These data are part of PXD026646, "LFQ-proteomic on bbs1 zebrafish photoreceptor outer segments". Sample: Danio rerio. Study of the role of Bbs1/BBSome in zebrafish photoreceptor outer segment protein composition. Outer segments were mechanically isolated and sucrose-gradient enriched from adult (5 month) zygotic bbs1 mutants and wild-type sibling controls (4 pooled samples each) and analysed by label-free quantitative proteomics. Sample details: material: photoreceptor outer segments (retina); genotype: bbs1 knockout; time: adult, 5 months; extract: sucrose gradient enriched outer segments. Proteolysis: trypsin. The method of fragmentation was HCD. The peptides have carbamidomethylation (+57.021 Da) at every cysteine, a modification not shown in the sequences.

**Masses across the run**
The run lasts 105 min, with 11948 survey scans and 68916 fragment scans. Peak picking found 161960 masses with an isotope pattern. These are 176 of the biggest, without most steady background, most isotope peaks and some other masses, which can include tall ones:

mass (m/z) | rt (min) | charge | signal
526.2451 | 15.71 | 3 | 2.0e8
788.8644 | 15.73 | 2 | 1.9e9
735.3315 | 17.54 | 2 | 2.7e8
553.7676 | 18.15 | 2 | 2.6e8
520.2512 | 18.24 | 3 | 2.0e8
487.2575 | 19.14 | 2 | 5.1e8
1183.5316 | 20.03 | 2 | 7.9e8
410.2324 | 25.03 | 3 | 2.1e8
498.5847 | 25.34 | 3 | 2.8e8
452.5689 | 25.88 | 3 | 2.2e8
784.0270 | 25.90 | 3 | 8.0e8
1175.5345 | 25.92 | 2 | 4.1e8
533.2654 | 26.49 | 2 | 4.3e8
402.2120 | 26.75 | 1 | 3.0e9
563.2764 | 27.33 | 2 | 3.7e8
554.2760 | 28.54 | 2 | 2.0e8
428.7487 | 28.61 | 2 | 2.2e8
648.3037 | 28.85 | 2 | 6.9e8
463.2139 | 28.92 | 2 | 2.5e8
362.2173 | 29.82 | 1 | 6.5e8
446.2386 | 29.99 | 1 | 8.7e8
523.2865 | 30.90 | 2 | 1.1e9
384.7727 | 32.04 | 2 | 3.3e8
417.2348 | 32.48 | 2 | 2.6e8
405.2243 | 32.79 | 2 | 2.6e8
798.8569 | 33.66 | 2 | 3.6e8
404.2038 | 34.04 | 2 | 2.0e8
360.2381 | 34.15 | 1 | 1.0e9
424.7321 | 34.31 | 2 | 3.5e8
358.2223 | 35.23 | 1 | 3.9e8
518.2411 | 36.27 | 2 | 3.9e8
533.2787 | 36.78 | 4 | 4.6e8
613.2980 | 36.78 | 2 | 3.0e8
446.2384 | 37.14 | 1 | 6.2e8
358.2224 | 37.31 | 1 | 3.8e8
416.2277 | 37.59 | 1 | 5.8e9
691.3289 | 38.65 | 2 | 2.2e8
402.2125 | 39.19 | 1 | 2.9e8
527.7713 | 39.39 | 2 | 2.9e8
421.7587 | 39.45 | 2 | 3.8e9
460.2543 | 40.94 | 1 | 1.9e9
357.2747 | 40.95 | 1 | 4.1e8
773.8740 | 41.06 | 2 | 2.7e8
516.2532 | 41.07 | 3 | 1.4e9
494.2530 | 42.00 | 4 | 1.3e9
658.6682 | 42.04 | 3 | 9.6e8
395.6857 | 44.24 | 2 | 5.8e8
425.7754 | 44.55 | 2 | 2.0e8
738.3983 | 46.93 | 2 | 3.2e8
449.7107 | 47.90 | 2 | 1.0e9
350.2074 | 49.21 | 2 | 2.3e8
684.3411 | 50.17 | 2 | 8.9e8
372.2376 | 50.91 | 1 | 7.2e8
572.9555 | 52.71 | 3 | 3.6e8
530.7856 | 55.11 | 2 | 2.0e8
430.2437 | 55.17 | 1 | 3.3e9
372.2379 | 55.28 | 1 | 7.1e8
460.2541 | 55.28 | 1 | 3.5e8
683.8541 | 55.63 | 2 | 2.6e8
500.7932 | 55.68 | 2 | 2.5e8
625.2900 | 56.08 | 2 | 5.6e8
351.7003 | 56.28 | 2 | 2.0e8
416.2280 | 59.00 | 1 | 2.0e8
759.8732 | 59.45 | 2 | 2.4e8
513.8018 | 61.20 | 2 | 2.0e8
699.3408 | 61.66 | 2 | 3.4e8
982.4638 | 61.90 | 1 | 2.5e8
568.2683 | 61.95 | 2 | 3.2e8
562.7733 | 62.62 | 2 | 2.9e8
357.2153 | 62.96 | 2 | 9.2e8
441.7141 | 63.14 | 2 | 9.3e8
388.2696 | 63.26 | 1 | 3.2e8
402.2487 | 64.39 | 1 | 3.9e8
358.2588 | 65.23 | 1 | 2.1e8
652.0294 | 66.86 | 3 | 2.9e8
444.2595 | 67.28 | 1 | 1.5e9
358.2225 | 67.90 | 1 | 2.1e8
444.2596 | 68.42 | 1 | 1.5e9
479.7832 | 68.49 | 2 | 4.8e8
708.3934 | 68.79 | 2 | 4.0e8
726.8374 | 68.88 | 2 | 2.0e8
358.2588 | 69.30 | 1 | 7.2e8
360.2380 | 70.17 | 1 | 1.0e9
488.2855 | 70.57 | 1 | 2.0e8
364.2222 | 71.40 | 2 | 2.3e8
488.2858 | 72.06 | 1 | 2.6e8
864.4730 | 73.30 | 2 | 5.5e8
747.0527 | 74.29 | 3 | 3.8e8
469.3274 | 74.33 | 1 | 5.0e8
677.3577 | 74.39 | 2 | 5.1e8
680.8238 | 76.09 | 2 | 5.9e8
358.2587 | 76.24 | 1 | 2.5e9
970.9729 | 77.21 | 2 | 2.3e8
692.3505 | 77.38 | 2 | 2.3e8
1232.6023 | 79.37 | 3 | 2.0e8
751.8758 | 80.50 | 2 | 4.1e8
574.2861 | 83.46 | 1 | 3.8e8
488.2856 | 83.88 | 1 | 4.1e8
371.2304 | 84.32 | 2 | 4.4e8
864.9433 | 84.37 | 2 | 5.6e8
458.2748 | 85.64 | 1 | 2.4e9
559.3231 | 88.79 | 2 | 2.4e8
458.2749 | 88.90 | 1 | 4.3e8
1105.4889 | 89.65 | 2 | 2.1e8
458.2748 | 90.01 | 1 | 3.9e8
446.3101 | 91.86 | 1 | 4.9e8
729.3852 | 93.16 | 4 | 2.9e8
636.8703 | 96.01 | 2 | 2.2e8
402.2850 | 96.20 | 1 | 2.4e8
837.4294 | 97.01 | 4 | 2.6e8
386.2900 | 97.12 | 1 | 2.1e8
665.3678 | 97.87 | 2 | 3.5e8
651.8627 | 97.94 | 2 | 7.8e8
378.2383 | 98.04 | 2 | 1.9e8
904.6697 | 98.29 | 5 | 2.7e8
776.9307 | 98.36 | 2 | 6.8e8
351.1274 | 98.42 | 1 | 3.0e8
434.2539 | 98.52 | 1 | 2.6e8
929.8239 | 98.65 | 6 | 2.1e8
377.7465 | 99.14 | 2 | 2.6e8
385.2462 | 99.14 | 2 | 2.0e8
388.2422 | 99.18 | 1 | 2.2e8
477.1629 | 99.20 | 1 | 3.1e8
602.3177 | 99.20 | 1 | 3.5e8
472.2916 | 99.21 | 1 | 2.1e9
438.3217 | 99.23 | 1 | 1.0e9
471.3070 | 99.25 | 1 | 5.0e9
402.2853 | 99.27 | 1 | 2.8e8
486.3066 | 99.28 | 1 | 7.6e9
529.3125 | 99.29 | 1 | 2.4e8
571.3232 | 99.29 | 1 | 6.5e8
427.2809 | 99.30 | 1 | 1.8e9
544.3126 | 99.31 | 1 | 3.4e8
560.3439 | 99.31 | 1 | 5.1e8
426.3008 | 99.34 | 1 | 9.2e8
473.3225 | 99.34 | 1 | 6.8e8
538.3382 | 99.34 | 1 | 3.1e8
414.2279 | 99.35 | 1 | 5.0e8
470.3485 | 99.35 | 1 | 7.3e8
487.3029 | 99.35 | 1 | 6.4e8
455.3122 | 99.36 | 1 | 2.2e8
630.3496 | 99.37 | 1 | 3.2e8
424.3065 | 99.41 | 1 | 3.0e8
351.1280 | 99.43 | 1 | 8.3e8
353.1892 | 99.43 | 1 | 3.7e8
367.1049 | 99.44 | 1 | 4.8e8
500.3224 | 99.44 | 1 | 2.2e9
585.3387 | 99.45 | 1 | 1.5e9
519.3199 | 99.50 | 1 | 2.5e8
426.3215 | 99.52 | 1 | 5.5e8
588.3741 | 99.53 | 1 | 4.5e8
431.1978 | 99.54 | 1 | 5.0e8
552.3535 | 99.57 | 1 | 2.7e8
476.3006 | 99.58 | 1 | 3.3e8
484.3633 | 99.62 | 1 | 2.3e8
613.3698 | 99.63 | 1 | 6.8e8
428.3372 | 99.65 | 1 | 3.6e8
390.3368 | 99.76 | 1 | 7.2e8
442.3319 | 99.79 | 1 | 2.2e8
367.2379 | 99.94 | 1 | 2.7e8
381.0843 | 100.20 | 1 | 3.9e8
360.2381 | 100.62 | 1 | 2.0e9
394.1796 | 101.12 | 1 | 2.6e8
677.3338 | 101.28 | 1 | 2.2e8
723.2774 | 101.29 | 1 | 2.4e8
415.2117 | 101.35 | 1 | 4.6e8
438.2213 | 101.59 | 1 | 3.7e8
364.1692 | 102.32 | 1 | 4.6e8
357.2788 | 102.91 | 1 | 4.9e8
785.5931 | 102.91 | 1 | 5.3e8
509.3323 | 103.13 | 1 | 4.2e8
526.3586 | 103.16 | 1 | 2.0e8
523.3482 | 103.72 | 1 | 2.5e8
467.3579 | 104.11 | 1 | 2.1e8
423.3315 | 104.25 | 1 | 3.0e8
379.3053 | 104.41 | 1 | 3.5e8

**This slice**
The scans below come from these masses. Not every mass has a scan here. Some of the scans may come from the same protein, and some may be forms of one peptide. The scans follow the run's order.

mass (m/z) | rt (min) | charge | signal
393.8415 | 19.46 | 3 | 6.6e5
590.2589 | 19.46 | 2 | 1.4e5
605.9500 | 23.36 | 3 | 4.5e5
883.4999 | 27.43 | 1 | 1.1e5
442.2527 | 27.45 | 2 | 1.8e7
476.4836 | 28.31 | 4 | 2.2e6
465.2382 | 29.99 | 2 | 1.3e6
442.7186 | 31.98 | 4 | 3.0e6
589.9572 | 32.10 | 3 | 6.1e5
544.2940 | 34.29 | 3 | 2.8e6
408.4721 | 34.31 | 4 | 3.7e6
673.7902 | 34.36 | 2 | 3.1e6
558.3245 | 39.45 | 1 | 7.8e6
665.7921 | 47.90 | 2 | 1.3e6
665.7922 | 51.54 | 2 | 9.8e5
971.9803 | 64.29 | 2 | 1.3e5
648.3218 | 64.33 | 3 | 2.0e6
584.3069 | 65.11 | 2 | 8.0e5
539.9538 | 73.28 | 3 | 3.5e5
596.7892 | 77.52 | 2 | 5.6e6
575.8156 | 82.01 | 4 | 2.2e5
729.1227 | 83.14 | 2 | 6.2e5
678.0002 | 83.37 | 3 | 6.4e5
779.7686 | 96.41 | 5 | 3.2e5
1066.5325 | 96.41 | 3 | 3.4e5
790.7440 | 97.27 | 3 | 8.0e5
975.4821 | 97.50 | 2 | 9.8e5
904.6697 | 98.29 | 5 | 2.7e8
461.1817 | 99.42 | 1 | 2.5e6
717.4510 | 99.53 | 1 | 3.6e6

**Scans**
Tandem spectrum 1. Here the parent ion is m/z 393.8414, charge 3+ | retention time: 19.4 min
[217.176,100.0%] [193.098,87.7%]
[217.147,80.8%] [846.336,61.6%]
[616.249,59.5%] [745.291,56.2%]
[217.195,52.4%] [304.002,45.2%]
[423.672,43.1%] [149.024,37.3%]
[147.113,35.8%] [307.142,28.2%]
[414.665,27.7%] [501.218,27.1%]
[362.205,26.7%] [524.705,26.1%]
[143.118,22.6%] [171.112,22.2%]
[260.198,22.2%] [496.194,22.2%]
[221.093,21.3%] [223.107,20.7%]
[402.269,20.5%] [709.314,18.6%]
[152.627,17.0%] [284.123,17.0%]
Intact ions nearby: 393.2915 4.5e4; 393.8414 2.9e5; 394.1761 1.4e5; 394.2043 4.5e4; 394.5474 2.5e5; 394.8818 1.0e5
Explained peaks: a2 at 143.118 | y1 at 147.113 | b2 at 171.112 | GY-CO internal at 193.098 | GY internal at 221.093 | y2 at 307.142 | y7-H2O++ at 414.665 | y7++ at 423.672 | y8-H2O++ at 496.194 | y4 at 501.218 | y9-H2O++ at 524.705 | y5 at 616.249 | y6 at 745.291 | y7 at 846.336
Assignment: LGYTEDGHCK (very high)

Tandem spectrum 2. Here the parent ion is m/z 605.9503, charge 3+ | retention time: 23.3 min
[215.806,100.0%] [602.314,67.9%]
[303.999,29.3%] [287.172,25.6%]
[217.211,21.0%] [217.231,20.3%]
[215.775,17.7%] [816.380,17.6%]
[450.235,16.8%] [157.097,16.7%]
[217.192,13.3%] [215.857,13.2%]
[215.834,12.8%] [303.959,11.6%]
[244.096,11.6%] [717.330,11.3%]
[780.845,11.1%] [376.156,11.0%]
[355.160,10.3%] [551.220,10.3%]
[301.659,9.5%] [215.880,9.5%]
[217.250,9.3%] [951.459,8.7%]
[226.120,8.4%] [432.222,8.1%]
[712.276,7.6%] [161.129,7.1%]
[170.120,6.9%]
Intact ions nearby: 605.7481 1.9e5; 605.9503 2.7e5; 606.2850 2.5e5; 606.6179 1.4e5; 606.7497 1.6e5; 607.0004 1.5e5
Explained peaks: a2 at 157.097 | y5++ at 301.659 | PQE internal at 355.160 | b10++ at 551.220 | y5 at 602.314 | y13++ at 780.845 | y14++ at 816.380
Assignment: SPAEDRDDNTIPQETK (high)

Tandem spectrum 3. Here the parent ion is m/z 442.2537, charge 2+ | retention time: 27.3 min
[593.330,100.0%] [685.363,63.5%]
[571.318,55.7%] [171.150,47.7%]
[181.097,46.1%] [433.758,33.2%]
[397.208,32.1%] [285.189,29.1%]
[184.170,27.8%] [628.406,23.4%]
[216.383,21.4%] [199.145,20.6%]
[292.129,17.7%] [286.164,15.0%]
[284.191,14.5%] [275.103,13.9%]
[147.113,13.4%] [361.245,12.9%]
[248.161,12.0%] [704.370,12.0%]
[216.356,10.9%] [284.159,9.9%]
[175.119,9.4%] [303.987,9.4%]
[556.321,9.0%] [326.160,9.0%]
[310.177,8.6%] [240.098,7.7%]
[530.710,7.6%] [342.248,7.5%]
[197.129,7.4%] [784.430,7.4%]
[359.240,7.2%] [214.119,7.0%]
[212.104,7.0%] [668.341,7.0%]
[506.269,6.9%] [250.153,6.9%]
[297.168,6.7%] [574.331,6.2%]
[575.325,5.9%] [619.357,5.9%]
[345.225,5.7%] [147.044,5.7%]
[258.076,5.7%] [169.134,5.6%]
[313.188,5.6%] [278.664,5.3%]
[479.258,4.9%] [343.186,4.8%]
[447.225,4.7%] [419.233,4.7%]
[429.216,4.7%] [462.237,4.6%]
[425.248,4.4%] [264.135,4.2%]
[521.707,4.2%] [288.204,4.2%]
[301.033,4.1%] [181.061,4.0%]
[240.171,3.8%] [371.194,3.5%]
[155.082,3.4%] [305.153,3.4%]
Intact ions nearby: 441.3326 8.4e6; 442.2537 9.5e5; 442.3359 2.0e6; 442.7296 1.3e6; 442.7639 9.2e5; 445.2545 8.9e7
Explained peaks: a2 at 171.150 | y1 at 175.119 | b2 at 199.145 | a3 at 285.189 | y5++ at 286.164 | b3 at 313.188 | y6++ at 343.186 | y3 at 345.225 | PEAV internal at 397.208 | y5 at 571.318 | y6-NH3 at 668.341 | y6 at 685.363 | y7 at 784.430
Assignment: VVNPEAVR (high)

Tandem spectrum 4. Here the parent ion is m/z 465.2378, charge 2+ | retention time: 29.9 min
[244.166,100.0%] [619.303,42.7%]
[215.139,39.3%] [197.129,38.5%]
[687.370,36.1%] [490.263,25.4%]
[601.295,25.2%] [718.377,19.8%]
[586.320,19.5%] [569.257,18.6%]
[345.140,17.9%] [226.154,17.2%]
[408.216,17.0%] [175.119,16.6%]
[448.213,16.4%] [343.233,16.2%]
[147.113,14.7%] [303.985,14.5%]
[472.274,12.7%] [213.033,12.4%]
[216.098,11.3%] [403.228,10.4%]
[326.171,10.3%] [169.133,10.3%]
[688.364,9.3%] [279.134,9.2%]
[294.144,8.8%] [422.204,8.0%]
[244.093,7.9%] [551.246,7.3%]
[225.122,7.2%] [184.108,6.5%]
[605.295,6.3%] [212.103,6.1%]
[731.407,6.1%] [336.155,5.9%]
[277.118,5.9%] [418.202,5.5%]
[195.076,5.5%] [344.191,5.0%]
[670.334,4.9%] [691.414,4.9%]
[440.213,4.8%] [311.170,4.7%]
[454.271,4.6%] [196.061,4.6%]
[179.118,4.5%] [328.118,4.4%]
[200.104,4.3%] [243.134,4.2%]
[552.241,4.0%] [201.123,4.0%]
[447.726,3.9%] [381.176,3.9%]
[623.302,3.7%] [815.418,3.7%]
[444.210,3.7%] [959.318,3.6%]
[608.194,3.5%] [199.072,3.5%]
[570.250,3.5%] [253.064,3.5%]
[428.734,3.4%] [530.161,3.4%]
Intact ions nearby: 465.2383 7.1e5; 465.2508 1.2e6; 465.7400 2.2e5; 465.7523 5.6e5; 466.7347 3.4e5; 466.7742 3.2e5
Explained peaks: y1 at 175.119 | a2 at 184.108 | b2-NH3 at 195.076 | b2 at 212.103 | b3-NH3 at 294.144 | b3 at 311.170 | PVE internal at 326.171 | y3 at 403.228 | y7++ at 408.216 | b4-H2O at 422.204 | b4 at 440.213 | y4 at 490.263 | y5-H2O at 601.295 | y5 at 619.303 | b6-NH3 at 623.302 | y6 at 718.377 | y7 at 815.418
Assignment: NPVESLDR (very high)

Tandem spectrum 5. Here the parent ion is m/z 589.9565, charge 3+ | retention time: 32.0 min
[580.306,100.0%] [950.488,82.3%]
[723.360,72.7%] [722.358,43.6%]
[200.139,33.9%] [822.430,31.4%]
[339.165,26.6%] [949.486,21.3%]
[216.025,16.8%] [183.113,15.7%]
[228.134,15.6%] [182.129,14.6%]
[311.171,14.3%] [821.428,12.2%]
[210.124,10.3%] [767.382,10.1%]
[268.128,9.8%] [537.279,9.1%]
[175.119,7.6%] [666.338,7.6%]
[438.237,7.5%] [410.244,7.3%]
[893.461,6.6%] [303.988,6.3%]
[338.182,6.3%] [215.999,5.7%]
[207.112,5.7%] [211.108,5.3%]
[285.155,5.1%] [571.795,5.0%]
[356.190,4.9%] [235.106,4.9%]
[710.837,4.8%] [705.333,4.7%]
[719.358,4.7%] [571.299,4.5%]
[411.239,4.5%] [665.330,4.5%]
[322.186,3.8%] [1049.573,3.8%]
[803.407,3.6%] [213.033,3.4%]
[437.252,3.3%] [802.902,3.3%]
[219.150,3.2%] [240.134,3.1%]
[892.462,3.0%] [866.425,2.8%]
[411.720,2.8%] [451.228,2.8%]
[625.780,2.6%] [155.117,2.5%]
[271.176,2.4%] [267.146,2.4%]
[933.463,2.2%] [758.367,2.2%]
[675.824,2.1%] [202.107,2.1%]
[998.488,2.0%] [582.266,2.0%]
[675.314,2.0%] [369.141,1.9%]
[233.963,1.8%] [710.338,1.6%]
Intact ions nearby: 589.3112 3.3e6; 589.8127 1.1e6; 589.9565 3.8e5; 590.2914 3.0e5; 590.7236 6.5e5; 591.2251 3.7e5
Explained peaks: y1 at 175.119 | a2 at 207.112 | b2 at 235.106 | y3 at 411.239 | y10++ at 625.780 | y11++ at 675.314 | y12++ at 710.837 | y13-H2O++ at 758.367 | y13++ at 767.382 | y14++ at 802.902 | y14++ isotope at 803.407 | y8 at 998.488
Assignment: YAIAVHDHGTEYVHR (high)

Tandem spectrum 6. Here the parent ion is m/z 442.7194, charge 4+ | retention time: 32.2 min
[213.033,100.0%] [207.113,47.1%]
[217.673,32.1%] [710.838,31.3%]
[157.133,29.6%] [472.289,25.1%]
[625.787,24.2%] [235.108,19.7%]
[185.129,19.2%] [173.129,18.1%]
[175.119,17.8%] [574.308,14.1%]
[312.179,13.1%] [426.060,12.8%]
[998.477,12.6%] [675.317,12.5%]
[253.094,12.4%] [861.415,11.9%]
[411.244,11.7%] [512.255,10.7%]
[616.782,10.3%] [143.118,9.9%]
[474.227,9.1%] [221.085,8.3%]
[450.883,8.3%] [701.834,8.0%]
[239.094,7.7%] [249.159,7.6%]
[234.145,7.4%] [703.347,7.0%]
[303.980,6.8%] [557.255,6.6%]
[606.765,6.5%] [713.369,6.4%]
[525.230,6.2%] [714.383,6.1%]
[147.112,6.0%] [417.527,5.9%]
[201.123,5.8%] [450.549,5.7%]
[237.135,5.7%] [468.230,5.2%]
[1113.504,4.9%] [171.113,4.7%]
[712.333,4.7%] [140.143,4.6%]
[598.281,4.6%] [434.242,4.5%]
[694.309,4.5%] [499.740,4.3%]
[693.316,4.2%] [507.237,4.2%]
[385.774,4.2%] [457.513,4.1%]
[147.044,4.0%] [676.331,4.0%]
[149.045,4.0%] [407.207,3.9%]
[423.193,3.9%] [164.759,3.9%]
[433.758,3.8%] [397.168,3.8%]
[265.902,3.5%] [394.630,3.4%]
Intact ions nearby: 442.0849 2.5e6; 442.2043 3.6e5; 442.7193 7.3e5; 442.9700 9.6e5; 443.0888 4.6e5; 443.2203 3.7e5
Same neutral mass as scan 5, at another charge and at about the same time. The peaks in common include that scan's b2, y1, y3, y8, y10++, y11++ and y12++.
Explained peaks: y1 at 175.119 | a2 at 207.113 | b2 at 235.108 | y2 at 312.179 | y3 at 411.244 | y10+++ at 417.527 | y11+++ at 450.549 | y11+++ isotope at 450.883 | y12+++ at 474.227 | y8++ at 499.740 | y9++ at 557.255 | y4 at 574.308 | y10-H2O++ at 616.782 | y10++ at 625.787 | y11++ at 675.317 | y12-H2O++ at 701.834 | y5 at 703.347 | y12++ at 710.838 | y7 at 861.415 | y8 at 998.477 | y9 at 1113.504
Assignment: YAIAVHDHGTEYVHR (very high)

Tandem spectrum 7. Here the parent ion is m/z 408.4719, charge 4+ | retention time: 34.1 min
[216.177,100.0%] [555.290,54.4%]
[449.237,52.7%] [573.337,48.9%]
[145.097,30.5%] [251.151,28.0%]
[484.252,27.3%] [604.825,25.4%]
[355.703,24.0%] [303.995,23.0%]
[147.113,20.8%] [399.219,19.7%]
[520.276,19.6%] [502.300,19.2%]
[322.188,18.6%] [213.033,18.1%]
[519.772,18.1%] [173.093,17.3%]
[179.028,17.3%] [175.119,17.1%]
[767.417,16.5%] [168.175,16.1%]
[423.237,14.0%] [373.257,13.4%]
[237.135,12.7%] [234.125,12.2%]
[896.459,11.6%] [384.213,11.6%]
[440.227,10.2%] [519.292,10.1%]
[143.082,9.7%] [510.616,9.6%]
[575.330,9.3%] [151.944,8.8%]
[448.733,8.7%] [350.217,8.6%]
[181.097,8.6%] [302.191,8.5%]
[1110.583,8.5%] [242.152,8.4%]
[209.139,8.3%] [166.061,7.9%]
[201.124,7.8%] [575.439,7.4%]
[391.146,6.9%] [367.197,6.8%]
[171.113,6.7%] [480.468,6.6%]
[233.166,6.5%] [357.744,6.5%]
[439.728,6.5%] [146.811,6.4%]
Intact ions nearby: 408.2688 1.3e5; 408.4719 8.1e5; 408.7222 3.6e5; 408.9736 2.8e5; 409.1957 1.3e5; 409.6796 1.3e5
Explained peaks: AA internal at 143.082 | a2 at 145.097 | VA internal at 171.113 | b2 at 173.093 | y1 at 175.119 | HV-CO internal at 209.139 | HV internal at 237.135 | VAA internal at 242.152 | LH internal at 251.151 | ALH internal at 322.188 | LHV internal at 350.217 | y6++ at 355.703 | y3 at 373.257 | y7++ at 384.213 | b4 at 423.237 | y8-H2O++ at 439.728 | y8++ at 448.733 | y13+++ at 449.237 | y9++ at 484.252 | y4 at 502.300 | y15+++ at 510.616 | y10++ at 519.772 | y10++ isotope at 520.276 | y11++ at 555.290 | y5 at 573.337 | b6-H2O at 575.330 | y12++ at 604.825 | y7 at 767.417 | y8 at 896.459
Assignment: TALHVAAAEGHAEVVR (very high)

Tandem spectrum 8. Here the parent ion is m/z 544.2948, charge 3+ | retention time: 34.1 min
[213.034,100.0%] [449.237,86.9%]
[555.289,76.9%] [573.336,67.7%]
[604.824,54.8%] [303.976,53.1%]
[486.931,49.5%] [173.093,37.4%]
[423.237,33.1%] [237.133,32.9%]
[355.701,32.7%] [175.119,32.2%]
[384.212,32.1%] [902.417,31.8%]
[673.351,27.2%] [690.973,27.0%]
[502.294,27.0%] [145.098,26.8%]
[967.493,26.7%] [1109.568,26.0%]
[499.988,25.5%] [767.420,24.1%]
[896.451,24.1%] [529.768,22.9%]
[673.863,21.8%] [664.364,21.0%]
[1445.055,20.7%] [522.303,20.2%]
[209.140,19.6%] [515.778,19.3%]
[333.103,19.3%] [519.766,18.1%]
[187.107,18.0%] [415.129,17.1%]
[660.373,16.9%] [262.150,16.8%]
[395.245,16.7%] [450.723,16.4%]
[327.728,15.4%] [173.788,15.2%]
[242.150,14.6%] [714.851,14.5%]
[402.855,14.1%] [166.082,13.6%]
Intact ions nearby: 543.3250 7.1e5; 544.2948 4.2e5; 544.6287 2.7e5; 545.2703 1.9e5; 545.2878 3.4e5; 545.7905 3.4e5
The same neutral mass as scan 7, at another charge and at about the same time. Recurring here: that scan's y6++, y7, y7++, y8, y10++, y11++, y12++ and y13+++.
Explained peaks: a2 at 145.098 | b2 at 173.093 | y1 at 175.119 | HV-CO internal at 209.140 | HV internal at 237.133 | VAA internal at 242.150 | y6++ at 355.701 | y7++ at 384.212 | b4 at 423.237 | y13+++ at 449.237 | y14+++ at 486.931 | y4 at 502.294 | y10++ at 519.766 | b5 at 522.303 | b11++ at 529.768 | y11++ at 555.289 | y5 at 573.336 | y12++ at 604.824 | y13++ at 673.351 | y7 at 767.420 | y8 at 896.451 | y9 at 967.493 | y11 at 1109.568
Assignment: TALHVAAAEGHAEVVR (very high)

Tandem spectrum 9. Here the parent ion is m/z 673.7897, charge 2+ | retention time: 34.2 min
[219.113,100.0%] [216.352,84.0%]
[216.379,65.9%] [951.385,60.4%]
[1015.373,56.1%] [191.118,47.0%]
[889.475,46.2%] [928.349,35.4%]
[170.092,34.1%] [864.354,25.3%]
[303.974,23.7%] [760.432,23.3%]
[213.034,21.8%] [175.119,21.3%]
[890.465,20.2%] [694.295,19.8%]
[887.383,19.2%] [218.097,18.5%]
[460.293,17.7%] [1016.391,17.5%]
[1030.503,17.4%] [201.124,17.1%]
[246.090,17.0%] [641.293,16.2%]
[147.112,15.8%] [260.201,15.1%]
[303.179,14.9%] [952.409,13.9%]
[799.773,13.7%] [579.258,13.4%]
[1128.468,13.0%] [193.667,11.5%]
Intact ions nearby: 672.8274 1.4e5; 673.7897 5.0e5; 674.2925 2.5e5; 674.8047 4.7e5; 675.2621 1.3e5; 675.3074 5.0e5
Explained peaks: y1 at 175.119 | a2 at 191.118 | b2 at 219.113 | y2 at 303.179 | y4 at 579.258 | y7-CH4SO at 864.354 | y7 at 928.349 | y8-CH4SO at 951.385 | y8 at 1015.373 | y9 at 1128.468
Assignment: FALSSM(+15.99)DM(+15.99)EQR (very high)

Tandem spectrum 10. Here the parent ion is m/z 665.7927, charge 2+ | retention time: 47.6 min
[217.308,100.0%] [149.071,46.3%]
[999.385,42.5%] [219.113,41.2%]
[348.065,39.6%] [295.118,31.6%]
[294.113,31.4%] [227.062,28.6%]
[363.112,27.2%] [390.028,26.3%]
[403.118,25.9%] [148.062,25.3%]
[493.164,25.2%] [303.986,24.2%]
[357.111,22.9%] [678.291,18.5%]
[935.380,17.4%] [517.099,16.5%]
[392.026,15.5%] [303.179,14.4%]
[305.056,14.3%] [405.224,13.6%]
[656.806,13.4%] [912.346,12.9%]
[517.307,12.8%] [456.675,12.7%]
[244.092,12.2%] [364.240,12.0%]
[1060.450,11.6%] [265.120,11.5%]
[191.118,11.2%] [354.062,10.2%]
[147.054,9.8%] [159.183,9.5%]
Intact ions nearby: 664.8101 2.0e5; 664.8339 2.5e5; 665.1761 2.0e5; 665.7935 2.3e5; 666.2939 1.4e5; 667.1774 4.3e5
Compared with scan 9, the neutral mass is about 15.99 Da lighter. Recurring here: scan 9's b2 and y2. Shifted by that mass: that scan's y7 to 912.346, y8 to 999.385.
Explained peaks: a2 at 191.118 | b2 at 219.113 | y2 at 303.179 | y7++ at 456.675 | y5 at 678.291 | y7 at 912.346 | y8 at 999.385
Assignment: FALSSM(+15.99)DMEQR (high)

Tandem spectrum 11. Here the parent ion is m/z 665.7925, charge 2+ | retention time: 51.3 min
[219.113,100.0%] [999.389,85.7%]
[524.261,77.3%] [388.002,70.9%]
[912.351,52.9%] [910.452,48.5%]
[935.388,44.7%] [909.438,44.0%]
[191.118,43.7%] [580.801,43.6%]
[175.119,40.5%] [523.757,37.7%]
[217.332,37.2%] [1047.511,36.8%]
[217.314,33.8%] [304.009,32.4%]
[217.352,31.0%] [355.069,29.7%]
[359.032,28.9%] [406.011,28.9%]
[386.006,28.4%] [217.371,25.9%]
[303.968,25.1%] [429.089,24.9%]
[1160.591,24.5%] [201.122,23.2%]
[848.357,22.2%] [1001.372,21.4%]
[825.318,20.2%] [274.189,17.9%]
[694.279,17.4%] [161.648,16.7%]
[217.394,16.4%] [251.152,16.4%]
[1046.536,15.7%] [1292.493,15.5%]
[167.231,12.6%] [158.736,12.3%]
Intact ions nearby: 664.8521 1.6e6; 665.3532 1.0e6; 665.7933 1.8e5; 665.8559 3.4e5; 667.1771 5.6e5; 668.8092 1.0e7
The same precursor as scan 10, but 4 min later. A modification may sit on another residue here, which would move the fragments between the two sites. Recurring here: that scan's b2, y7 and y8.
Explained peaks: y1 at 175.119 | a2 at 191.118 | b2 at 219.113 | y5 at 694.279 | y6 at 825.318 | y7-CH4SO at 848.357 | y7 at 912.351 | y8-CH4SO at 935.388 | y8 at 999.389
Assignment: FALSSMDM(+15.99)EQR (high)

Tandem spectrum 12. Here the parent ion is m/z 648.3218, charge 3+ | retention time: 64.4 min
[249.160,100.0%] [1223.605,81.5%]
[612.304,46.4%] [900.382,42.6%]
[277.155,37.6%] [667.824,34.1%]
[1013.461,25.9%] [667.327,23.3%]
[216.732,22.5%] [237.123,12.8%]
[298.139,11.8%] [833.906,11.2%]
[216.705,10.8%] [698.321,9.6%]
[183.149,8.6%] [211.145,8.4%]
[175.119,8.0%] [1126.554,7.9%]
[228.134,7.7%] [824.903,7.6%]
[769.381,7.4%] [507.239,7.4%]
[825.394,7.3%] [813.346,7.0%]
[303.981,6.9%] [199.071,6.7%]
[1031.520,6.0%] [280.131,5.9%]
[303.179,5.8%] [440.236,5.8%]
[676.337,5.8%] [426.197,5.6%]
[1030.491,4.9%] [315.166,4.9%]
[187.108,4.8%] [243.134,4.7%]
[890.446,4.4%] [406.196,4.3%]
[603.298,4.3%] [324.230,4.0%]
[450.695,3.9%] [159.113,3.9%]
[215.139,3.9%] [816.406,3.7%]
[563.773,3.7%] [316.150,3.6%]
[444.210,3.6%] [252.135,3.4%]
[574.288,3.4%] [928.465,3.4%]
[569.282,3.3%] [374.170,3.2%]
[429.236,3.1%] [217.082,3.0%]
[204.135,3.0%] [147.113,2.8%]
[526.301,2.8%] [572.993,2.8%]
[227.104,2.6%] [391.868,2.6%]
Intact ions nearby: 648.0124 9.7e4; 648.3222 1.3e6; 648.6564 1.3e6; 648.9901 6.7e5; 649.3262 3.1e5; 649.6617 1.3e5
Explained peaks: SV-CO internal at 159.113 | y1 at 175.119 | PL-CO internal at 183.149 | SV internal at 187.108 | ES-H2O internal at 199.071 | PL internal at 211.145 | LE-CO internal at 215.139 | ES internal at 217.082 | VQ internal at 228.134 | LE internal at 243.134 | a2 at 249.160 | b2 at 277.155 | ESV-H2O internal at 298.139 | y2 at 303.179 | SVQ internal at 315.166 | ESV internal at 316.150 | PLL internal at 324.230 | b3 at 406.196 | LESV internal at 429.236 | y3 at 440.236 | ESVQ internal at 444.210 | y7++ at 450.695 | y8++ at 507.239 | y9++ at 563.773 | y4 at 569.282 | b5-H2O at 574.288 | y10-H2O++ at 603.298 | y10++ at 612.304 | y11-H2O++ at 667.327 | y11-NH3++ at 667.824 | y11++ at 676.337 | y5 at 698.321 | y13++ at 769.381 | y6 at 813.346 | y14-H2O++ at 824.903 | y14-NH3++ at 825.394 | y14++ at 833.906 | y15++ at 890.446 | y7 at 900.382 | y8 at 1013.461 | y9 at 1126.554 | y10 at 1223.605
Assignment: YLESVQPLLSDEEHQR (very high)

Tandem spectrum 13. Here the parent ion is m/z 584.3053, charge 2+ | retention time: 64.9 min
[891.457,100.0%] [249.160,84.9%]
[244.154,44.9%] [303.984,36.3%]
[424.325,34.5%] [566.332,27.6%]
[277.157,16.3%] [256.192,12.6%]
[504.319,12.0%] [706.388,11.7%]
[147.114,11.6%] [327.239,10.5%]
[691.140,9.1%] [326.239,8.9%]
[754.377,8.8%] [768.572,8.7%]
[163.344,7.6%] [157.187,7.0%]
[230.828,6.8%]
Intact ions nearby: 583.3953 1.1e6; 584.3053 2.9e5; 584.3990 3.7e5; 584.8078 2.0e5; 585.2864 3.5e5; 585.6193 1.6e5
Explained peaks: y1 at 147.114 | a2 at 249.160 | b2 at 277.157 | y4 at 504.319 | y6 at 706.388 | y8 at 891.457
Assignment: YLGQDSPFLK (moderate)

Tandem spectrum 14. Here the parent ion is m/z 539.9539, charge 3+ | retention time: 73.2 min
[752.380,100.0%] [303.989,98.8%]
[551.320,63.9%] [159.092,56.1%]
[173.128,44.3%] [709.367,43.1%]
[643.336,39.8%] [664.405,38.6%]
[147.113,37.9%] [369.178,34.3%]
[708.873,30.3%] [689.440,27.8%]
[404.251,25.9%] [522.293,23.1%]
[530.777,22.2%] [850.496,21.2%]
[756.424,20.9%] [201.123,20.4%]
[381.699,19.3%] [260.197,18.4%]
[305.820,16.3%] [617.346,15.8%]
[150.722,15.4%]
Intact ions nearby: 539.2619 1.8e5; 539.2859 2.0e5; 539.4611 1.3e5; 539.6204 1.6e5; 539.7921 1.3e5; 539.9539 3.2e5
Explained peaks: y1 at 147.113 | a2 at 173.128 | b2 at 201.123 | y2 at 260.197 | y5 at 643.336 | y12++ at 708.873 | y13++ at 752.380 | y6 at 756.424
Assignment: LSGDRNFAIGYYLK with an M+1 precursor (high)

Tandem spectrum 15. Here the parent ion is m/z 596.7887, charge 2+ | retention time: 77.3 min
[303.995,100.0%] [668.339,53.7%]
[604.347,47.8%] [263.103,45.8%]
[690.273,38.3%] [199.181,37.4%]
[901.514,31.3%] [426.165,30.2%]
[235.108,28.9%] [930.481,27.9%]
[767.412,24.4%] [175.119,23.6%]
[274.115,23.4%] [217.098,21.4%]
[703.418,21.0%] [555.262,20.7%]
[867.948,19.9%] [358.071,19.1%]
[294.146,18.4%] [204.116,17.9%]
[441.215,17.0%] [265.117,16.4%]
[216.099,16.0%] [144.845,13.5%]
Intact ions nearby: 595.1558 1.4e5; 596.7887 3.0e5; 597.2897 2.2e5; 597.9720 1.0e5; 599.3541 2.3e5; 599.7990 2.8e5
Explained peaks: a2 at 235.108 | b2 at 263.103 | y2 at 294.146 | b3 at 426.165 | y3 at 441.215 | y4 at 555.262 | y5-CH4SO at 604.347 | y5 at 668.339 | y6 at 767.412 | y7 at 930.481
Assignment: FDYVLNFM(+15.99)K (very high)

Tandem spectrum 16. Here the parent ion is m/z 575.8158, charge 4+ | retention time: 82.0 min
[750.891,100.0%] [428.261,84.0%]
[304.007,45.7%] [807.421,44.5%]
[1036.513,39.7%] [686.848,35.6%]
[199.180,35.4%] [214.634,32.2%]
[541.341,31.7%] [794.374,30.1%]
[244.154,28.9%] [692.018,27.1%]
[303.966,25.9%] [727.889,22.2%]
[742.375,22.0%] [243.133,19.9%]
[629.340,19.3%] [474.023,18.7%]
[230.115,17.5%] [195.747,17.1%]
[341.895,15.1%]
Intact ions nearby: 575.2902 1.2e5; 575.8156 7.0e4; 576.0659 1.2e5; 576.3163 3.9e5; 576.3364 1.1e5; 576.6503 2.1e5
Explained peaks: y4++ at 214.634 | b2 at 230.115 | y4 at 428.261 | y5 at 541.341
Assignment: TQIFIPHSHVEEELVLPVGR (low)

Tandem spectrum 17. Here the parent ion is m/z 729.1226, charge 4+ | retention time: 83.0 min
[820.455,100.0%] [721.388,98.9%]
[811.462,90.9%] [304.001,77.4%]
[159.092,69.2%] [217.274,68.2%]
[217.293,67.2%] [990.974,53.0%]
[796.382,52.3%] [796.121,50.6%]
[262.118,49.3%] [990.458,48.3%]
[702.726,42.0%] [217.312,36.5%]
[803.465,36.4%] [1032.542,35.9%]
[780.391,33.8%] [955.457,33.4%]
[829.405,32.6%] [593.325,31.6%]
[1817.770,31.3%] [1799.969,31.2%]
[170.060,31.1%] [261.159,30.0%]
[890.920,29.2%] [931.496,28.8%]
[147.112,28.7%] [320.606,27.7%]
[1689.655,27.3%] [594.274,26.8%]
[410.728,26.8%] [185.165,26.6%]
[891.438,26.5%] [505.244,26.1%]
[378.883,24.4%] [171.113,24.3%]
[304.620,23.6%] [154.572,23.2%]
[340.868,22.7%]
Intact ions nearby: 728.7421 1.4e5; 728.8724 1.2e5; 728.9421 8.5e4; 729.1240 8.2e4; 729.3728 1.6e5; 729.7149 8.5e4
Explained peaks: y1 at 147.112 | b2 at 261.159 | y7++ at 410.728 | b15+++ at 594.274 | y6 at 721.388 | y7 at 820.455 | b15++ at 890.920 | b18++ at 990.458
Assignment: LFLNEDDKPHNPM(+15.99)VNAGAIVCTSLLK with an M+1 precursor (low)

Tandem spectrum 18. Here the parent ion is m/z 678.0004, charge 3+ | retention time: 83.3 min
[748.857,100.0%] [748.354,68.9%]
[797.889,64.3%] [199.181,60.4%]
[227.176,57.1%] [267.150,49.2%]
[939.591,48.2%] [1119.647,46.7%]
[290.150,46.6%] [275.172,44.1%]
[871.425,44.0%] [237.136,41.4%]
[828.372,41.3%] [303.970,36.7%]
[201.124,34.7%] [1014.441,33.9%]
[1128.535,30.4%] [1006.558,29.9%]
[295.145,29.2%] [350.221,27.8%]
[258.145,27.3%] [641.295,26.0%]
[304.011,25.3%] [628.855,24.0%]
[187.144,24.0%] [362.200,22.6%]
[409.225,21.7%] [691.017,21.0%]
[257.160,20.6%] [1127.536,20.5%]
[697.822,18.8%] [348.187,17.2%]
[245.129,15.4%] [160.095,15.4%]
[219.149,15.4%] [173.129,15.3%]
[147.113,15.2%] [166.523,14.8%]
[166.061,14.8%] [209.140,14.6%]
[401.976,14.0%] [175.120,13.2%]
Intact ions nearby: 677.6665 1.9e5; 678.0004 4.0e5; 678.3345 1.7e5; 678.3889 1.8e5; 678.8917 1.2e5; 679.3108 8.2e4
Explained peaks: y1 at 147.113 | y2-H2O at 257.160 | y2-NH3 at 258.145 | y2 at 275.172 | b3 at 290.150 | y10++ at 641.295 | y12++ at 748.354 | y12++ isotope at 748.857 | y13++ at 797.889 | y14++ at 871.425
Assignment: AAFFVTLDDTEQRFDQK with an M+1 precursor (high)

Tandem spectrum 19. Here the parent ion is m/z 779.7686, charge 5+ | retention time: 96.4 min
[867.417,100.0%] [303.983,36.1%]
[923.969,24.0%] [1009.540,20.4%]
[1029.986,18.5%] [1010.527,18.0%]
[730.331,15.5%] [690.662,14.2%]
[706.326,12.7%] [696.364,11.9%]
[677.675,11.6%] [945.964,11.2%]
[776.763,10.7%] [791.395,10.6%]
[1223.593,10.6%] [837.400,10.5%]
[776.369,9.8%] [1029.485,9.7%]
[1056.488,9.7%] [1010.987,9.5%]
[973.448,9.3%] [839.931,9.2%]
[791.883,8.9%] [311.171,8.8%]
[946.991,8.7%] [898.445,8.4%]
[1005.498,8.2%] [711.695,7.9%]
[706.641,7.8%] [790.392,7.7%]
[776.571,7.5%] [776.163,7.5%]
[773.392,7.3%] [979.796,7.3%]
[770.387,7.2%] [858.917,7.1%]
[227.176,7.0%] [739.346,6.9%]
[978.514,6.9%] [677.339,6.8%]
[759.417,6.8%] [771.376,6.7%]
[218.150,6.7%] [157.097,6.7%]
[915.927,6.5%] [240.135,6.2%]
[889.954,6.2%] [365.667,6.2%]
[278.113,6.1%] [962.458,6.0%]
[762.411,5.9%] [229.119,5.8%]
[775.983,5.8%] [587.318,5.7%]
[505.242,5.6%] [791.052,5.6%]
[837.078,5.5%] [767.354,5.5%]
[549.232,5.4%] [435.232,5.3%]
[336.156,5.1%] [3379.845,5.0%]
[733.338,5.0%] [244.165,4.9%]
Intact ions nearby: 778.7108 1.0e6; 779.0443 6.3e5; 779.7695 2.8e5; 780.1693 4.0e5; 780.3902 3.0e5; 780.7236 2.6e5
Explained peaks: y3-H2O++ at 157.097 | y2 at 244.165 | b6++ at 365.667 | y8++ at 505.242 | y17+++ at 677.339 | y17+++ isotope at 677.675 | b6 at 730.331 | parent-NH3^5 at 776.163 | parent-NH3^5 isotope at 776.369 | parent-NH3^5 2nd isotope at 776.571 | y13++ at 790.392 | y20+++ at 791.052 | y14++ at 839.931 | y16++ at 946.991 | b25+++ at 962.458
Assignment: DRWGNTPMDEAIHFGHHDVVTILQDYHNTYSPK with an M+1 precursor (high)

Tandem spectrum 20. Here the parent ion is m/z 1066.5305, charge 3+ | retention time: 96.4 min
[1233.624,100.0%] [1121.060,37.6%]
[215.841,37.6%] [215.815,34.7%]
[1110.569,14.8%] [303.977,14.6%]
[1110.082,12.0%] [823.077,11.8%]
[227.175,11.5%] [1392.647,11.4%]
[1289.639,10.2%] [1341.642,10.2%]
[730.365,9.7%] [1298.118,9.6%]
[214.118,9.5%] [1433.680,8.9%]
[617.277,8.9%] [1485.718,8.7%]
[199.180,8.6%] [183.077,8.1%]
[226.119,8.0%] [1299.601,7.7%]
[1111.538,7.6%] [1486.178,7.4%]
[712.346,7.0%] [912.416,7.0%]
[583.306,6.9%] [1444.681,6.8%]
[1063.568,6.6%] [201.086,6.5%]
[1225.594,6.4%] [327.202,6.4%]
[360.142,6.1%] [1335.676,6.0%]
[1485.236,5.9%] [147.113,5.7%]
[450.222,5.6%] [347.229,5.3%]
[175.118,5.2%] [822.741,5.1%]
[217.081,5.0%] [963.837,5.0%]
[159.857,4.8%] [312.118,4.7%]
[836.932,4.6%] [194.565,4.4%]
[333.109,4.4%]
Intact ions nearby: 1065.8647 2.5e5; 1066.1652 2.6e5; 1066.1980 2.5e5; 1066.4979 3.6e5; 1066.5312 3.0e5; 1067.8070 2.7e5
Explained peaks: y1 at 175.118 | a2 at 199.180 | DT internal at 217.081 | PQ internal at 226.119 | b2 at 227.175 | EET internal at 360.142 | b6-H2O at 583.306 | b7-H2O at 712.346 | b7 at 730.365 | y21++ at 1121.060 | y23++ at 1233.624 | y24-NH3++ at 1289.639 | y24++ at 1298.118 | y25++ at 1341.642 | y28++ at 1485.236
Assignment: ILADTSEPQPGEETLAALTAGDRVPWACAR with an M+2 precursor (low)

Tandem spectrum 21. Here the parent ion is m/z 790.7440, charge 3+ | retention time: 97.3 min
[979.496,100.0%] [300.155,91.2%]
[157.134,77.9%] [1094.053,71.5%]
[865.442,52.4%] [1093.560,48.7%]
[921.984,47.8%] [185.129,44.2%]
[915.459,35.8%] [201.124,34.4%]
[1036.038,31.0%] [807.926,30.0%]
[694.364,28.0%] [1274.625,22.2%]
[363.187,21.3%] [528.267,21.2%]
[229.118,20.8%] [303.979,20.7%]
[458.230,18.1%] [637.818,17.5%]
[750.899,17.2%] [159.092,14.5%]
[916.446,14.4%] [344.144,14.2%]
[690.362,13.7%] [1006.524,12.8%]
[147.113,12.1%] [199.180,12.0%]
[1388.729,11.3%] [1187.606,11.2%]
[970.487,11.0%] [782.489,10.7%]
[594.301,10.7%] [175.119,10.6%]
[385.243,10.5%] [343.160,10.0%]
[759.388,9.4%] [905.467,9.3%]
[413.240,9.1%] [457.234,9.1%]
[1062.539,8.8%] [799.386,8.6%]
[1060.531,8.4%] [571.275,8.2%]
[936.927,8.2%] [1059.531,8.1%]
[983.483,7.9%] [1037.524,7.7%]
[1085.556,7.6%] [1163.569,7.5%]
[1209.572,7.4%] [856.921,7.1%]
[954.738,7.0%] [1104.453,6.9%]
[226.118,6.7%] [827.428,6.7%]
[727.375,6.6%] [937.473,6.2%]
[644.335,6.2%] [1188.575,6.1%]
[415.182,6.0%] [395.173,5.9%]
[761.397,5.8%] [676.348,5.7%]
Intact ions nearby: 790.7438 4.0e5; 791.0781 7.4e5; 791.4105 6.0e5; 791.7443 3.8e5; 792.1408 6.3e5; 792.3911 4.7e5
Explained peaks: y1 at 147.113 | a2 at 157.134 | b2 at 185.129 | LS internal at 201.124 | LD internal at 229.118 | b3 at 300.155 | LDN internal at 343.160 | DID internal at 344.144 | y3 at 363.187 | a4 at 385.243 | b4 at 413.240 | b5 at 528.267 | y12++ at 594.301 | y13++ at 637.818 | y14++ at 694.364 | y15++ at 750.899 | y7 at 759.388 | y16++ at 807.926 | y17-NH3++ at 856.921 | y17++ at 865.442 | y18++ at 921.984 | y19-H2O++ at 970.487 | y19++ at 979.496 | y20++ at 1036.038 | y10 at 1059.531 | y10 isotope at 1060.531 | y21++ at 1093.560 | y21++ isotope at 1094.053 | y12 at 1187.606 | y13 at 1274.625
Assignment: ALDIDLDNLLSGAGSRPLADSEK (very high)

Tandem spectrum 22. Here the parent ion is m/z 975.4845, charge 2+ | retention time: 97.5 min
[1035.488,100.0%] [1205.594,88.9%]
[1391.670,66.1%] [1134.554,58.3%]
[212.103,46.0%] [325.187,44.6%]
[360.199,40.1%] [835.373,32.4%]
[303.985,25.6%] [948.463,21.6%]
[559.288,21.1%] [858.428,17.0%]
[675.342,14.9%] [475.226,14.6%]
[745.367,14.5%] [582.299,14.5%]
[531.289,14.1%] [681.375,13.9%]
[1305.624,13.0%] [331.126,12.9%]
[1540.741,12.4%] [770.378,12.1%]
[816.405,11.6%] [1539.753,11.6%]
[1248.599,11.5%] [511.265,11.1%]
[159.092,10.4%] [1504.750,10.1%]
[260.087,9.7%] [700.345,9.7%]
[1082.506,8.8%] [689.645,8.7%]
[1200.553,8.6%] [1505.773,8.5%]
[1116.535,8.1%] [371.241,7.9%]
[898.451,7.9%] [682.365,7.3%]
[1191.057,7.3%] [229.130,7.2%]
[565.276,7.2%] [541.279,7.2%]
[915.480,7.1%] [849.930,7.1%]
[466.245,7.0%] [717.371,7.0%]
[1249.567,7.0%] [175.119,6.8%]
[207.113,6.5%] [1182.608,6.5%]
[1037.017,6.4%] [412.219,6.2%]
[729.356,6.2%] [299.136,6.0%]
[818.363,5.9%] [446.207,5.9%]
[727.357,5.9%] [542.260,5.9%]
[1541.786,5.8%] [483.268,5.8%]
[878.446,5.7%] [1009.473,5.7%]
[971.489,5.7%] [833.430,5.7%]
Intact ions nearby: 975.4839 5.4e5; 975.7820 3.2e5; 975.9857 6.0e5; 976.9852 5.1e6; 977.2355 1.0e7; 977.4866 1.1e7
Explained peaks: W immonium at 159.092 | y1 at 175.119 | a2 at 207.113 | PN internal at 212.103 | SPN internal at 299.136 | PNL internal at 325.187 | y3 at 360.199 | SPNL internal at 412.219 | b4 at 446.207 | y4 at 475.226 | PNLW internal at 511.265 | a5 at 531.289 | b5-H2O at 541.279 | b5-NH3 at 542.260 | b5 at 559.288 | y6 at 675.342 | PNLWAV internal at 681.375 | a6 at 717.371 | b6-H2O at 727.357 | b6 at 745.367 | b7 at 816.405 | y7 at 835.373 | y15++ at 858.428 | b8-NH3 at 898.451 | b8 at 915.480 | y8 at 948.463 | y9 at 1035.488 | y10-H2O at 1116.535 | y10 at 1134.554 | y11 at 1205.594 | y12 at 1391.670 | y13 at 1504.750
Assignment: FSPNLWAVSLCTVDGQR (very high)

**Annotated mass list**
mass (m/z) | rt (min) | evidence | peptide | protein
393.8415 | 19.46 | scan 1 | LGYTEDGHCK | cpt1aa
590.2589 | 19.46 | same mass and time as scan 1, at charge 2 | LGYTEDGHCK | cpt1aa
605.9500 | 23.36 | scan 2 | SPAEDRDDNTIPQETK | ap3d1
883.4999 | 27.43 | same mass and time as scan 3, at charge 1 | VVNPEAVR | glsa
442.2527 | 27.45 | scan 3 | VVNPEAVR | glsa
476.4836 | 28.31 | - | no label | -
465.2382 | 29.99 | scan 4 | NPVESLDR | cpt1aa
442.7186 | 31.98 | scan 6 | YAIAVHDHGTEYVHR | glsa
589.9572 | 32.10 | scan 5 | YAIAVHDHGTEYVHR | glsa
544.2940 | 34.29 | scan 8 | TALHVAAAEGHAEVVR | glsa
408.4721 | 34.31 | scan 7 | TALHVAAAEGHAEVVR | glsa
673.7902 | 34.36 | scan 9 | FALSSM(+15.99)DM(+15.99)EQR | glsa
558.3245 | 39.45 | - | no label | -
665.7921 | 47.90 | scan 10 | FALSSM(+15.99)DMEQR | glsa
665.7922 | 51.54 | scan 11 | FALSSMDM(+15.99)EQR | glsa
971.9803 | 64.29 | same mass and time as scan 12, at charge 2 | YLESVQPLLSDEEHQR | cpt1aa
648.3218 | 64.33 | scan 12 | YLESVQPLLSDEEHQR | cpt1aa
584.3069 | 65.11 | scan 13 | YLGQDSPFLK (uncertain) | cpt1aa, if the peptide is right
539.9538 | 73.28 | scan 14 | LSGDRNFAIGYYLK with an M+1 precursor | glsa
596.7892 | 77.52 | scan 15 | FDYVLNFM(+15.99)K | glsa
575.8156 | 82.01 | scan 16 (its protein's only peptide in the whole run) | TQIFIPHSHVEEELVLPVGR (uncertain) | itm2ca, if the peptide is right (rests on one peptide)
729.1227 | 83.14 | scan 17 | LFLNEDDKPHNPM(+15.99)VNAGAIVCTSLLK with an M+1 precursor (uncertain) | glsa, if the peptide is right
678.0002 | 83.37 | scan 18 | AAFFVTLDDTEQRFDQK with an M+1 precursor | cpt1aa
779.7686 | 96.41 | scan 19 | DRWGNTPMDEAIHFGHHDVVTILQDYHNTYSPK with an M+1 precursor | glsa
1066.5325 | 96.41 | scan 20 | ILADTSEPQPGEETLAALTAGDRVPWACAR with an M+2 precursor (uncertain) | cpt1aa, if the peptide is right
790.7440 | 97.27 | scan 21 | ALDIDLDNLLSGAGSRPLADSEK | ap3d1
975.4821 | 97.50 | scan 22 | FSPNLWAVSLCTVDGQR | glsa
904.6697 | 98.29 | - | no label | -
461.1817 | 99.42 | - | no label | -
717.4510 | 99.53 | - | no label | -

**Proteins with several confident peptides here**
- Scans 1, 4, 12 and 18: 4 peptides of Carnitine palmitoyltransferase 1Aa (Liver) isoform X1 (cpt1aa, A0AC58FZ10). These scans cover residues 188-203, 416-440 and 498-507 of its 774 residues. Scans 13 and 20 may belong here too.
- Scans 2 and 21: 2 peptides of AP-3 complex subunit delta-1 (ap3d1, A0A8M3AM99). These scans cover residues 799-821 and 834-849 of its 1262 residues.
- Scans 3, 5, 6, 7, 8, 9, 10, 11, 14, 15, 19 and 22: 8 peptides of glutaminase (glsa, Q1LWI2). These scans cover residues 179-195, 216-230, 278-286, 306-319, 370-377, 495-505, 511-526 and 540-572 of its 591 residues. Scan 17 may belong here too.